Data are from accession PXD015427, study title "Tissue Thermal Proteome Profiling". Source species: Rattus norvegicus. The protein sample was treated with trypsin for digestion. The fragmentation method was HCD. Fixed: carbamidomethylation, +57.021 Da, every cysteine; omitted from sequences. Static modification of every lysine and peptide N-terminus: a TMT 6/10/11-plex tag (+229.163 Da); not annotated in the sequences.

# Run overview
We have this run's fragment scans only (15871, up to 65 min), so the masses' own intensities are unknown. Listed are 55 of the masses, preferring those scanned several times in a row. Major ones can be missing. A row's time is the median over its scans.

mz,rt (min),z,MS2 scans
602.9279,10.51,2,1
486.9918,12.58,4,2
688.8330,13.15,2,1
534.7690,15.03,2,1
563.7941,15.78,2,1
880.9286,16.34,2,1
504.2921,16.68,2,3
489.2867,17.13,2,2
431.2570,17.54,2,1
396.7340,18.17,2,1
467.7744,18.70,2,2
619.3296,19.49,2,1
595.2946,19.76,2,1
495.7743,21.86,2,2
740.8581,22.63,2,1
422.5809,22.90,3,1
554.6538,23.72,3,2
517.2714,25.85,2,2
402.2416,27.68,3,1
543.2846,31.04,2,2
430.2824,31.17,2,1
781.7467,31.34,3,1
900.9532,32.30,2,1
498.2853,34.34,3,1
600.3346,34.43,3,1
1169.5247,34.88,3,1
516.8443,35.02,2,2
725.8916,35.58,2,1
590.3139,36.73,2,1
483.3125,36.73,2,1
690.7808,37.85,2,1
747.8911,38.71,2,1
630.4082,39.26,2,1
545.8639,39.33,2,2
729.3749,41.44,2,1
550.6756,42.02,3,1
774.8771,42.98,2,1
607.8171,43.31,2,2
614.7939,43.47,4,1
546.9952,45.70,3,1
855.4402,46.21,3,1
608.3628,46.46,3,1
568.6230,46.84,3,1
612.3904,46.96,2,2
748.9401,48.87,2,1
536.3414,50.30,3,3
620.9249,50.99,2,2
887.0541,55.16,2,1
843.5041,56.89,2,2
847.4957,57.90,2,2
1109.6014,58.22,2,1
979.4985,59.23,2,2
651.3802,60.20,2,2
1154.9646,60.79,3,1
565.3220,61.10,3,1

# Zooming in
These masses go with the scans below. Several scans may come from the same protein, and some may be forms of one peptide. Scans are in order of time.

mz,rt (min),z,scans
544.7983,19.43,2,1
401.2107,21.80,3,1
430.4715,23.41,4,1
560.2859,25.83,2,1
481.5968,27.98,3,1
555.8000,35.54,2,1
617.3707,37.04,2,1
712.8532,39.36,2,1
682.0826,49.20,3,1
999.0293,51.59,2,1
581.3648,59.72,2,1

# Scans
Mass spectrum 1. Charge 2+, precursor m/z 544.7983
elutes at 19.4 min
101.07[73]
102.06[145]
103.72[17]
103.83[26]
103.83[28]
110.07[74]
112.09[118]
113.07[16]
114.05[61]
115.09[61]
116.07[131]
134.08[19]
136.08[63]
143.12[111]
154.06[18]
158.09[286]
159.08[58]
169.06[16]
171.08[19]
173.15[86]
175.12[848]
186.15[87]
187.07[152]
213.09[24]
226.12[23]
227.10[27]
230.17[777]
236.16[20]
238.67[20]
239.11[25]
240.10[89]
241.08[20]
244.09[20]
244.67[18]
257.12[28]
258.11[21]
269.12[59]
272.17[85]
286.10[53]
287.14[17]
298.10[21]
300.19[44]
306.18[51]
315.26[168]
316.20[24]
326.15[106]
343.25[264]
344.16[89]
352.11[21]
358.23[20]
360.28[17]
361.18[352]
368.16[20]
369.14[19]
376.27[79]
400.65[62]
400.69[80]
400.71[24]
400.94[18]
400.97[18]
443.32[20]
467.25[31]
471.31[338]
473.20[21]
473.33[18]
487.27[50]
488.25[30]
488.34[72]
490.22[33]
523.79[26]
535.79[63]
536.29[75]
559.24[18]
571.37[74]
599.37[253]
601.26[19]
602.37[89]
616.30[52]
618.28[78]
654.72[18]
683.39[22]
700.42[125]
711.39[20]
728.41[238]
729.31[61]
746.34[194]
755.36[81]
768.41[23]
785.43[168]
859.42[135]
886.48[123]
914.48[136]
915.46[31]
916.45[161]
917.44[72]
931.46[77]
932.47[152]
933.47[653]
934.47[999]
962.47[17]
Labelled peaks: [(175.12, "y_1+"), (361.18, "y_3+"), (490.22, "y_4+"), (618.28, "y_5+"), (746.34, "y_6+"), (343.25, "b_1+"), (471.31, "b_2+"), (599.37, "b_3+"), (728.41, "b_4+"), (785.43, "b_5+"), (914.48, "b_6+"), (158.09, "y_1-NH3+"), (287.14, "y_2-NH3+"), (344.16, "y_3-NH3+"), (473.20, "y_4-NH3+"), (601.26, "y_5-NH3+"), (729.31, "y_6-NH3+"), (711.39, "b_4-NH3+"), (768.41, "b_5-NH3+"), (315.26, "a_1+"), (443.32, "a_2+"), (571.37, "a_3+"), (700.42, "a_4+"), (886.48, "a_6+"), (535.79, "precursor-H2O++"), (536.29, "precursor-NH3++"), (101.07, "Q immonium"), (102.06, "E immonium"), (112.09, "R-NH3 immonium"), (230.17, "tag ion")]
Possible identities: {"LQQEGER": 0.99}
Protein: Transcription initiation factor TFIID subunit 6 (Taf6, Q63801)

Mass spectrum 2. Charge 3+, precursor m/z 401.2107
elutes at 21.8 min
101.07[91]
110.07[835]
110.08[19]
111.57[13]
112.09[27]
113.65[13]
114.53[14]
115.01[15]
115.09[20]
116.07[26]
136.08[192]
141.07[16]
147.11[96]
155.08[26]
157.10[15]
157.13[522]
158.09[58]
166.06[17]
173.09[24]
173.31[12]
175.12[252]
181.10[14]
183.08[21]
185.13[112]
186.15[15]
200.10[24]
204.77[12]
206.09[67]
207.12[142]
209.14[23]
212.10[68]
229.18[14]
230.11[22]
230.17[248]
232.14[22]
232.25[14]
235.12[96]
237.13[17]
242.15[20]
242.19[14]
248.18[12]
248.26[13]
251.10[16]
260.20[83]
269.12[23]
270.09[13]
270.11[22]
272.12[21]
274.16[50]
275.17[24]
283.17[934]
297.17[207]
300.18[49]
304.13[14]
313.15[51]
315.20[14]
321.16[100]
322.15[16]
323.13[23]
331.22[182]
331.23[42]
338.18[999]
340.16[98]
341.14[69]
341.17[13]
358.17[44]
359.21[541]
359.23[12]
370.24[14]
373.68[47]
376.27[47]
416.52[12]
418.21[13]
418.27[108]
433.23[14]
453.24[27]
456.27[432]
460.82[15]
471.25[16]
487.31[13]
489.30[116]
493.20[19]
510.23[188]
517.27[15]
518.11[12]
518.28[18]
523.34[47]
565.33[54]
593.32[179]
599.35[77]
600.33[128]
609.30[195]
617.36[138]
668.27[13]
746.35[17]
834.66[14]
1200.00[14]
Labelled peaks: [(175.12, "y_1+"), (338.18, "y_2+"), (510.23, "y_4+"), (609.30, "y_5+"), (746.35, "y_6+"), (373.68, "y_6++"), (359.21, "b_1+"), (456.27, "b_2+"), (593.32, "b_3+"), (297.17, "b_3++"), (158.09, "y_1-NH3+"), (321.16, "y_2-NH3+"), (493.20, "y_4-NH3+"), (331.22, "a_1+"), (565.33, "a_3+"), (157.10, "internal-VG"), (207.12, "internal-PH-CO"), (209.14, "internal-HV-CO"), (235.12, "internal-PH"), (237.13, "internal-HV"), (272.12, "internal-VGD"), (110.07, "H immonium"), (112.09, "R-NH3 immonium"), (136.08, "Y immonium"), (230.17, "tag ion")]
Possible identities: {"Q(deam)PHVGDYR": 0.99}
Protein: Proteasome activator complex subunit 1 (Psme1, Q63797)

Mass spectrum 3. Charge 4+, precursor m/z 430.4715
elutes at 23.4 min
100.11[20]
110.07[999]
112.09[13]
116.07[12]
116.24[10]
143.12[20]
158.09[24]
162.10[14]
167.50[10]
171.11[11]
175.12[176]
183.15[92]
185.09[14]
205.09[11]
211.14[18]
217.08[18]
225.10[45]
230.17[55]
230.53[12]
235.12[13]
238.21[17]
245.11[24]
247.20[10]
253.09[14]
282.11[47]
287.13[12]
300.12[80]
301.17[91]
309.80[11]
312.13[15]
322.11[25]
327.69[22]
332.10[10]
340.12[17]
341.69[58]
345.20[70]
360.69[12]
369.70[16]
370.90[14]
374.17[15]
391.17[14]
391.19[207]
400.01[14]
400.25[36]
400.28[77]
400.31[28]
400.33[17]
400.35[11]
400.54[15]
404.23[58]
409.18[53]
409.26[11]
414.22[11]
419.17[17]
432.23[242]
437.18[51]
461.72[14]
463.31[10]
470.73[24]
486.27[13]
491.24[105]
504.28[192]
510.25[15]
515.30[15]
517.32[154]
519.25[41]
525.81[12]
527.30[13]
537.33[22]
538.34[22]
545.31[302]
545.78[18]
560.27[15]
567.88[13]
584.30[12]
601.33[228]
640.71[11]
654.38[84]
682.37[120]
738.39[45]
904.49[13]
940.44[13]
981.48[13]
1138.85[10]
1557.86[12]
Labelled peaks: [(175.12, "y_1+"), (391.19, "y_3+"), (504.28, "y_4+"), (601.33, "y_5+"), (301.17, "y_5++"), (738.39, "y_6+"), (369.70, "y_6++"), (940.44, "y_8+"), (470.73, "y_8++"), (519.25, "y_9++"), (345.20, "b_1+"), (432.23, "b_2+"), (545.31, "b_3+"), (682.37, "b_4+"), (341.69, "b_4++"), (981.48, "b_7+"), (491.24, "b_7++"), (158.09, "y_1-NH3+"), (287.13, "y_2-NH3+"), (374.17, "y_3-NH3+"), (486.27, "y_4-H2O+"), (584.30, "y_5-NH3+"), (360.69, "y_6-H2O++"), (461.72, "y_8-H2O++"), (510.25, "y_9-H2O++"), (414.22, "b_2-H2O+"), (527.30, "b_3-H2O+"), (404.23, "a_2+"), (517.32, "a_3+"), (654.38, "a_4+"), (183.15, "internal-PL-CO"), (185.09, "internal-PS"), (211.14, "internal-PL"), (217.08, "internal-SE"), (225.10, "internal-DH-CO"), (235.12, "internal-HP"), (253.09, "internal-DH"), (282.11, "internal-PSD-H2O"), (300.12, "internal-PSD"), (322.11, "internal-SDH-H2O"), (340.12, "internal-SDH"), (437.18, "internal-HPSD"), (110.07, "H immonium"), (112.09, "R-NH3 immonium"), (230.17, "tag ion")]
Possible identities: {"DSLHPSDHPLSER": 0.99}
Protein: S-phase cyclin A-associated protein in the ER (Scaper, A0ABK0M1U7)

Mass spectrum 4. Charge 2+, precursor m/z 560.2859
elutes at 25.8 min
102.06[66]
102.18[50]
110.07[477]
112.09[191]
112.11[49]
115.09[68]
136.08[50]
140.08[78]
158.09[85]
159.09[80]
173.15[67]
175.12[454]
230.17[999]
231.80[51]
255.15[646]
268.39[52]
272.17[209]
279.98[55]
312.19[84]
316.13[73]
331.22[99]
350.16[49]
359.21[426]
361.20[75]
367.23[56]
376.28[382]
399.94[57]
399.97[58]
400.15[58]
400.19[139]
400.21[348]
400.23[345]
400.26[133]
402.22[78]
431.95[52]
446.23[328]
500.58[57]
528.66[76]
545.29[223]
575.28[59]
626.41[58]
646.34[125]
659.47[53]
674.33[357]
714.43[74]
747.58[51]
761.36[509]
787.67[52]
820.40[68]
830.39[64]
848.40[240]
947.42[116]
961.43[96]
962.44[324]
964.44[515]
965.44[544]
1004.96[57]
Labelled peaks: [(175.12, "y_1+"), (272.17, "y_2+"), (446.23, "y_4+"), (575.28, "y_5+"), (359.21, "b_1+"), (545.29, "b_2+"), (674.33, "b_3+"), (848.40, "b_5+"), (158.09, "y_1-NH3+"), (255.15, "y_2-NH3+"), (830.39, "b_5-H2O+"), (331.22, "a_1+"), (646.34, "a_3+"), (820.40, "a_5+"), (102.06, "E immonium"), (112.09, "R-NH3 immonium"), (159.09, "W immonium"), (230.17, "tag ion")]
Possible identities: {"EWESSPR": 0.99}
Protein: Zinc finger protein 709 like (Znf709l, A0ABK0M468)

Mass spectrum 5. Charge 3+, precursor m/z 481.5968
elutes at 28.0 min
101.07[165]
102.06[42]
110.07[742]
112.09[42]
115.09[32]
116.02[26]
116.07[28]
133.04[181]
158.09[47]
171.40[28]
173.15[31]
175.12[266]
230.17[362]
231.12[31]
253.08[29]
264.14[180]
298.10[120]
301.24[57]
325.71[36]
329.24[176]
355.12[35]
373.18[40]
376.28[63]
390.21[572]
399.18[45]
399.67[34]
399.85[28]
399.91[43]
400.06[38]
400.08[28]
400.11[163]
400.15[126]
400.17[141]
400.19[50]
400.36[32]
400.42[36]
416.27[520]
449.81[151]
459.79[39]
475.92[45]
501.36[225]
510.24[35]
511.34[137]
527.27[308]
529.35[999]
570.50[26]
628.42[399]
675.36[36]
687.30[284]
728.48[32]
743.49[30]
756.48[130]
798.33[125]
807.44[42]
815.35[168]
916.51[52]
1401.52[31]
Labelled peaks: [(175.12, "y_1+"), (390.21, "y_4+"), (527.27, "y_5+"), (264.14, "y_5++"), (687.30, "y_6+"), (815.35, "y_7+"), (329.24, "b_1+"), (416.27, "b_2+"), (529.35, "b_3+"), (628.42, "b_4+"), (756.48, "b_5+"), (916.51, "b_6+"), (158.09, "y_1-NH3+"), (373.18, "y_4-NH3+"), (510.24, "y_5-NH3+"), (798.33, "y_7-NH3+"), (399.18, "y_7-H2O++"), (399.67, "y_7-NH3++"), (511.34, "b_3-H2O+"), (301.24, "a_1+"), (501.36, "a_3+"), (728.48, "a_5+"), (475.92, "precursor-NH3+++"), (298.10, "internal-CH"), (355.12, "internal-CHG"), (101.07, "Q immonium"), (110.07, "H immonium"), (112.09, "R-NH3 immonium"), (133.04, "C(cam) immonium"), (230.17, "tag ion")]
Possible identities: {"VSLVQCHGGTR": 0.99}
Protein: BLOC-2 complex member HPS6 (Hps6, Q7M733)

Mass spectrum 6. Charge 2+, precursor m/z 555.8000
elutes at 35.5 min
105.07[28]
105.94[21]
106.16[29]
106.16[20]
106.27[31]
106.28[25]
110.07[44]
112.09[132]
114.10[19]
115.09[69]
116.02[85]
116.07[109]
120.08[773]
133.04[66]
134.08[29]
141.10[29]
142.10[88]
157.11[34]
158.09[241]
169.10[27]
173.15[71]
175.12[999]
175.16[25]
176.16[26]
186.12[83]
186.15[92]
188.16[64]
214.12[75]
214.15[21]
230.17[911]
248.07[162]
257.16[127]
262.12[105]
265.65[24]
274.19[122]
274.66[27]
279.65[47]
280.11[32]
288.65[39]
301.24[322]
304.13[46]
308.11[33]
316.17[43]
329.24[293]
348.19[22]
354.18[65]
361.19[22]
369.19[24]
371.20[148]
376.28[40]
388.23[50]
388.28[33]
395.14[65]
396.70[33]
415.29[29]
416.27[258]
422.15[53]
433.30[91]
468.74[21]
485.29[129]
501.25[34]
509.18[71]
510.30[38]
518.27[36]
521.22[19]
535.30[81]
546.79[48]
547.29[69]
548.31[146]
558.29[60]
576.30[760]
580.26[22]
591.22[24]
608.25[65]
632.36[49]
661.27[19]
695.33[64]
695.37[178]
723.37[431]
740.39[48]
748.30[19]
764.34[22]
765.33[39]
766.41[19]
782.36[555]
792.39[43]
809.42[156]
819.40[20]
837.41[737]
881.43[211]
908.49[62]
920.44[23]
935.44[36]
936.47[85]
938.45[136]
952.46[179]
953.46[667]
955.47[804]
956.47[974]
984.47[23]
Labelled peaks: [(175.12, "y_1+"), (274.19, "y_2+"), (388.23, "y_3+"), (535.30, "y_4+"), (695.33, "y_5+"), (782.36, "y_6+"), (329.24, "b_1+"), (416.27, "b_2+"), (576.30, "b_3+"), (723.37, "b_4+"), (837.41, "b_5+"), (157.11, "y_1-H2O+"), (158.09, "y_1-NH3+"), (257.16, "y_2-NH3+"), (371.20, "y_3-NH3+"), (518.27, "y_4-NH3+"), (764.34, "y_6-H2O+"), (765.33, "y_6-NH3+"), (558.29, "b_3-H2O+"), (819.40, "b_5-H2O+"), (301.24, "a_1+"), (388.28, "a_2+"), (548.31, "a_3+"), (695.37, "a_4+"), (809.42, "a_5+"), (546.79, "precursor-H2O++"), (547.29, "precursor-NH3++"), (186.12, "internal-NV-CO"), (214.12, "internal-NV"), (248.07, "internal-SC"), (262.12, "internal-FN"), (280.11, "internal-CF-CO"), (308.11, "internal-CF"), (361.19, "internal-FNV"), (395.14, "internal-SCF"), (422.15, "internal-CFN"), (509.18, "internal-SCFN"), (521.22, "internal-CFNV"), (112.09, "R-NH3 immonium"), (120.08, "F immonium"), (133.04, "C(cam) immonium"), (230.17, "tag ion")]
Possible identities: {"VSCFNVR": 0.99}
Protein: Integrin subunit alpha V (Itgav, F1LZX9)

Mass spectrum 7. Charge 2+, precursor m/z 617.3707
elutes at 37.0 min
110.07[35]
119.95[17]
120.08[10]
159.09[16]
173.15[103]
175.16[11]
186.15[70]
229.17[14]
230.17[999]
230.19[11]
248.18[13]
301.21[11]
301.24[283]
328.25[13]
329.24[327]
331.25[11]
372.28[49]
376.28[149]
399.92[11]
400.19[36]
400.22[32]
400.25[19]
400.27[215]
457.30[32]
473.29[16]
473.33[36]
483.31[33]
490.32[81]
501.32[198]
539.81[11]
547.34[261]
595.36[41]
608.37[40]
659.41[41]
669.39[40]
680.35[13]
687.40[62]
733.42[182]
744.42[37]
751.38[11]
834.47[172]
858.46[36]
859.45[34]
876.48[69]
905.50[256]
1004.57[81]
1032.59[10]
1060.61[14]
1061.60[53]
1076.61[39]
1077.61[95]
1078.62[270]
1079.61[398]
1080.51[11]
Labelled peaks: [(376.28, "y_1+"), (490.32, "y_2+"), (547.34, "y_3+"), (733.42, "y_4+"), (834.47, "y_5+"), (905.50, "y_6+"), (329.24, "b_1+"), (400.27, "b_2+"), (501.32, "b_3+"), (687.40, "b_4+"), (744.42, "b_5+"), (858.46, "b_6+"), (473.29, "y_2-NH3+"), (483.31, "b_3-H2O+"), (669.39, "b_4-H2O+"), (301.24, "a_1+"), (372.28, "a_2+"), (473.33, "a_3+"), (659.41, "a_4+"), (608.37, "precursor-H2O++"), (159.09, "W immonium"), (230.17, "tag ion")]
Possible identities: {"VATWGNK": 0.99}
Protein: Glutathione S-transferase Mu 4 (Gstm4, Q5BK56)

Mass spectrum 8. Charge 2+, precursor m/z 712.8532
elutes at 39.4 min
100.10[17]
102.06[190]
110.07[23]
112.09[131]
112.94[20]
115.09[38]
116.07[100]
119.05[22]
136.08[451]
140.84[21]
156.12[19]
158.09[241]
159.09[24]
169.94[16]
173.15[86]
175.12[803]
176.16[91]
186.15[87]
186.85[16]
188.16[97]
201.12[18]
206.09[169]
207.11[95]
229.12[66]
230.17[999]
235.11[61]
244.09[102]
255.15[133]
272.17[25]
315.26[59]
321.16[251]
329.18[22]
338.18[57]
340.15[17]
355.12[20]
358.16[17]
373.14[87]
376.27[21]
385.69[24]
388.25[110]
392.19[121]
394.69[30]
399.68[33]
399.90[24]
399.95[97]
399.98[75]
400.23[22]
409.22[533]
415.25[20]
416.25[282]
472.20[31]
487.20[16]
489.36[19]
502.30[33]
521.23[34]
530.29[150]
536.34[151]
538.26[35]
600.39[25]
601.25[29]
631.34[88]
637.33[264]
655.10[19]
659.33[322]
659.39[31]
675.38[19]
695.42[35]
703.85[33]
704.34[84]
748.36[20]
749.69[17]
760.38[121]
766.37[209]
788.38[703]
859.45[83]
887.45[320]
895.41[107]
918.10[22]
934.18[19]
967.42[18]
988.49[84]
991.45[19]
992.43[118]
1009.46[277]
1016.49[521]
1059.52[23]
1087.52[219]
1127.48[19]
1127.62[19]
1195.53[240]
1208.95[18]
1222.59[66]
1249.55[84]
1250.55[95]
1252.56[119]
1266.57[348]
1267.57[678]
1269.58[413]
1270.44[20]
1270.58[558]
Labelled peaks: [(175.12, "y_1+"), (338.18, "y_2+"), (409.22, "y_3+"), (538.26, "y_4+"), (637.33, "y_5+"), (766.37, "y_6+"), (895.41, "y_7+"), (1009.46, "y_8+"), (416.25, "b_1+"), (530.29, "b_2+"), (659.33, "b_3+"), (788.38, "b_4+"), (887.45, "b_5+"), (1016.49, "b_6+"), (1087.52, "b_7+"), (158.09, "y_1-NH3+"), (321.16, "y_2-NH3+"), (392.19, "y_3-NH3+"), (521.23, "y_4-NH3+"), (748.36, "y_6-H2O+"), (991.45, "y_8-H2O+"), (992.43, "y_8-NH3+"), (388.25, "a_1+"), (502.30, "a_2+"), (631.34, "a_3+"), (760.38, "a_4+"), (859.45, "a_5+"), (988.49, "a_6+"), (1059.52, "a_7+"), (703.85, "precursor-H2O++"), (704.34, "precursor-NH3++"), (201.12, "internal-EV-CO"), (207.11, "internal-AY-CO"), (229.12, "internal-EV"), (235.11, "internal-AY"), (244.09, "internal-NE"), (340.15, "internal-EEV-H2O"), (355.12, "internal-NEE-H2O"), (358.16, "internal-EEV"), (373.14, "internal-NEE"), (472.20, "internal-NEEV"), (102.06, "E immonium"), (112.09, "R-NH3 immonium"), (136.08, "Y immonium"), (159.09, "W immonium"), (230.17, "tag ion")]
Possible identities: {"WNEEVEAYR": 0.99}
Protein: Apolipoprotein A-I (Apoa1, P04639)

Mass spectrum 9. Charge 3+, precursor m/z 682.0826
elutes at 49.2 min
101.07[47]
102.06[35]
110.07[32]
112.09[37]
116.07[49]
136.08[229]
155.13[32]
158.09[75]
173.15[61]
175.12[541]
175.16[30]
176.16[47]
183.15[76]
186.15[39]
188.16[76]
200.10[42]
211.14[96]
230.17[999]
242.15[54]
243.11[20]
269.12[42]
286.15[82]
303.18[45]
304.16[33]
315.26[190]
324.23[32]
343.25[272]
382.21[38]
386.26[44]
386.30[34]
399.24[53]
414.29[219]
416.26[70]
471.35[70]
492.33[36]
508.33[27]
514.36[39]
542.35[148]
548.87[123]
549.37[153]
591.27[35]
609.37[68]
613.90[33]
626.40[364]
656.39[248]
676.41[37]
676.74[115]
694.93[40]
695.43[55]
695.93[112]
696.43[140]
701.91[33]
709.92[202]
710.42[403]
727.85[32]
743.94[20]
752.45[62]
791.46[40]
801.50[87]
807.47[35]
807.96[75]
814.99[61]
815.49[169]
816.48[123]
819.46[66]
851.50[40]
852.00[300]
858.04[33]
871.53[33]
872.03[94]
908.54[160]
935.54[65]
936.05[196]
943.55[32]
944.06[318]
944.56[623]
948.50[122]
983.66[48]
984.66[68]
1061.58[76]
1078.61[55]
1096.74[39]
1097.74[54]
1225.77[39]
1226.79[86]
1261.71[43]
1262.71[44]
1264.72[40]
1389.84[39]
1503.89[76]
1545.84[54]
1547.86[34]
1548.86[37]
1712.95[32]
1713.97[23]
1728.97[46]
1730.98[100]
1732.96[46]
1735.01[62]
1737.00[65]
Labelled peaks: [(175.12, "y_1+"), (303.18, "y_2+"), (416.26, "y_3+"), (626.40, "y_5+"), (983.66, "y_6+"), (492.33, "y_6++"), (1096.74, "y_7+"), (548.87, "y_7++"), (1225.77, "y_8+"), (694.93, "y_9++"), (851.50, "y_12++"), (343.25, "b_1+"), (414.29, "b_2+"), (542.35, "b_3+"), (656.39, "b_4+"), (819.46, "b_5+"), (948.50, "b_6+"), (1061.58, "b_7+"), (709.92, "b_8++"), (814.99, "b_10++"), (871.53, "b_11++"), (158.09, "y_1-NH3+"), (286.15, "y_2-NH3+"), (399.24, "y_3-NH3+"), (609.37, "y_5-NH3+"), (807.47, "y_11-NH3++"), (315.26, "a_1+"), (386.30, "a_2+"), (514.36, "a_3+"), (791.46, "a_5+"), (676.41, "precursor-NH3+++"), (324.23, "internal-PIL"), (101.07, "Q immonium"), (102.06, "E immonium"), (112.09, "R-NH3 immonium"), (136.08, "Y immonium"), (230.17, "tag ion"), (549.37, "y_7++ isotope"), (695.43, "y_9++ isotope")]
Possible identities: {"LAQNYELKPILQR": 0.99}
Protein: Plasminogen activator inhibitor 2 type A (Serpinb2, P29524)

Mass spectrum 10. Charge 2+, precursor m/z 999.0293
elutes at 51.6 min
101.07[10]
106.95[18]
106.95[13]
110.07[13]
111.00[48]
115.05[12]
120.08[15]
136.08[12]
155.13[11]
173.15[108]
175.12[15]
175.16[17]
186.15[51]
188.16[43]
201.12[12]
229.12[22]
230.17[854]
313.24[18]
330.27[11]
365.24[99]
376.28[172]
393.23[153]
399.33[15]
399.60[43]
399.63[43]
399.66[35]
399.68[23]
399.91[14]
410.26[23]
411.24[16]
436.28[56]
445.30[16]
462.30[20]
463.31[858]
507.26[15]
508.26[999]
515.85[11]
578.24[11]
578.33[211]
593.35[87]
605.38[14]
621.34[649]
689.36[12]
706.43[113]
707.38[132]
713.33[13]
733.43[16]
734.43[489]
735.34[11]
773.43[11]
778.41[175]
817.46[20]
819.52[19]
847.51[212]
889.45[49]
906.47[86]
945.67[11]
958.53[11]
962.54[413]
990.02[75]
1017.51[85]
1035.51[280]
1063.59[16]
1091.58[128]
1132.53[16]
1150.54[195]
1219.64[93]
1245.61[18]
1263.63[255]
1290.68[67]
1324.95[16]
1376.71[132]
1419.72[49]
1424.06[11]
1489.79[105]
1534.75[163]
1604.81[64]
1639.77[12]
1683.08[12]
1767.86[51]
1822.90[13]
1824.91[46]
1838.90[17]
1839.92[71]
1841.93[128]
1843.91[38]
Labelled peaks: [(376.28, "y_1+"), (463.31, "y_2+"), (578.33, "y_3+"), (707.38, "y_4+"), (778.41, "y_5+"), (906.47, "y_6+"), (1035.51, "y_7+"), (1150.54, "y_8+"), (1263.63, "y_9+"), (1376.71, "y_10+"), (1489.79, "y_11+"), (1604.81, "y_12+"), (393.23, "b_1+"), (508.26, "b_2+"), (621.34, "b_3+"), (734.43, "b_4+"), (847.51, "b_5+"), (962.54, "b_6+"), (1091.58, "b_7+"), (1219.64, "b_8+"), (1290.68, "b_9+"), (1419.72, "b_10+"), (1534.75, "b_11+"), (445.30, "y_2-H2O+"), (689.36, "y_4-H2O+"), (889.45, "y_6-NH3+"), (1017.51, "y_7-H2O+"), (1132.53, "y_8-H2O+"), (1245.61, "y_9-H2O+"), (365.24, "a_1+"), (593.35, "a_3+"), (706.43, "a_4+"), (819.52, "a_5+"), (1063.59, "a_7+"), (990.02, "precursor-H2O++"), (201.12, "internal-DL-CO"), (229.12, "internal-DL"), (101.07, "Q immonium"), (136.08, "Y immonium"), (230.17, "tag ion")]
Possible identities: {"YDLILDEQAEDSK": 0.99}
Protein: Peptidyl-prolyl cis-trans isomerase (Ppil4, D4AEG3)

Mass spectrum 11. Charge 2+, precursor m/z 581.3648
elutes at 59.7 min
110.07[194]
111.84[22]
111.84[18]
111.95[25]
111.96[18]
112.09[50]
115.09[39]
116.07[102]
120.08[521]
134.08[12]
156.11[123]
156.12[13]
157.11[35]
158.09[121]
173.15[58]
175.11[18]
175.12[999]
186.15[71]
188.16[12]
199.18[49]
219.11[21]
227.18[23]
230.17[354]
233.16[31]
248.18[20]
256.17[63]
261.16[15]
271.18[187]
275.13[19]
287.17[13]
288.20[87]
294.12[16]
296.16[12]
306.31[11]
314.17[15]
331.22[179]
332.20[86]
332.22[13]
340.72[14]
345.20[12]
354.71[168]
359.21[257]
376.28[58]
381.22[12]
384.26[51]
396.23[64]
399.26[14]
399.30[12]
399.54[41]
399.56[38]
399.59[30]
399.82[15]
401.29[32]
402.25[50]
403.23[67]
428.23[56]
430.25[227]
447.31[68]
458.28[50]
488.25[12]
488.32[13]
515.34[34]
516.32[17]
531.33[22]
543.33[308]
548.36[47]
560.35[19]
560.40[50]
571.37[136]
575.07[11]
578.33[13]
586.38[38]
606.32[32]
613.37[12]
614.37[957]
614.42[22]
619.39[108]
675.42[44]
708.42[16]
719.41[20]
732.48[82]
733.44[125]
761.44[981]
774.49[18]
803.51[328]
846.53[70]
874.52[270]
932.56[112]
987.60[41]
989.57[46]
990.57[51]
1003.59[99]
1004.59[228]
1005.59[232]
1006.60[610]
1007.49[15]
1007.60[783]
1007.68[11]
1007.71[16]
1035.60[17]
Labelled peaks: [(175.12, "y_1+"), (288.20, "y_2+"), (401.29, "y_3+"), (548.36, "y_4+"), (619.39, "y_5+"), (732.48, "y_6+"), (803.51, "y_7+"), (359.21, "b_1+"), (430.25, "b_2+"), (543.33, "b_3+"), (614.37, "b_4+"), (761.44, "b_5+"), (874.52, "b_6+"), (987.60, "b_7+"), (157.11, "y_1-H2O+"), (158.09, "y_1-NH3+"), (271.18, "y_2-NH3+"), (384.26, "y_3-NH3+"), (531.33, "y_4-NH3+"), (331.22, "a_1+"), (515.34, "a_3+"), (586.38, "a_4+"), (733.44, "a_5+"), (846.53, "a_6+"), (199.18, "internal-II-CO"), (219.11, "internal-AF"), (227.18, "internal-II"), (233.16, "internal-FI-CO"), (256.17, "internal-ALA"), (261.16, "internal-FI"), (332.20, "internal-LAF"), (403.23, "internal-ALAF"), (112.09, "R-NH3 immonium"), (120.08, "F immonium"), (230.17, "tag ion")]
Possible identities: {"EALAFIIR": 0.99}
Protein: Pescadillo homolog (Pes1, Q3B8N8)
Further peaks fit a co-eluting peptide: EVLHM(ox)LVDLAK (3+, m/z 581.35): y_1+ 376.28, y_2+ 447.31, b_2+ 458.28, y_3+ 560.40, b_3+ 571.37, y_4+ 675.42, b_4+ 708.42, y_5+ 774.49

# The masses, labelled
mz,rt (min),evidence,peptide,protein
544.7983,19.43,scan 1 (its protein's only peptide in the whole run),LQQEGER,Taf6 (rests on one peptide)
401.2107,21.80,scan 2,Q(deam)PHVGDYR,Psme1
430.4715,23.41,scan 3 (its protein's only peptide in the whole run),DSLHPSDHPLSER,Scaper (rests on one peptide)
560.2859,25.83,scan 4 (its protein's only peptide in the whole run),EWESSPR,Znf709l (rests on one peptide)
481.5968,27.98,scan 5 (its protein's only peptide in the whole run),VSLVQCHGGTR,Hps6 (rests on one peptide)
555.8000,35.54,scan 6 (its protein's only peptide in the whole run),VSCFNVR,Itgav (rests on one peptide)
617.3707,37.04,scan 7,VATWGNK,Gstm4
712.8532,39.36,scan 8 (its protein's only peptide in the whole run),WNEEVEAYR,Apoa1 (rests on one peptide)
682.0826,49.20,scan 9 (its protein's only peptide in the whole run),LAQNYELKPILQR,Serpinb2 (rests on one peptide)
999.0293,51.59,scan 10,YDLILDEQAEDSK,Ppil4
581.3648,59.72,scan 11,EALAFIIR,Pes1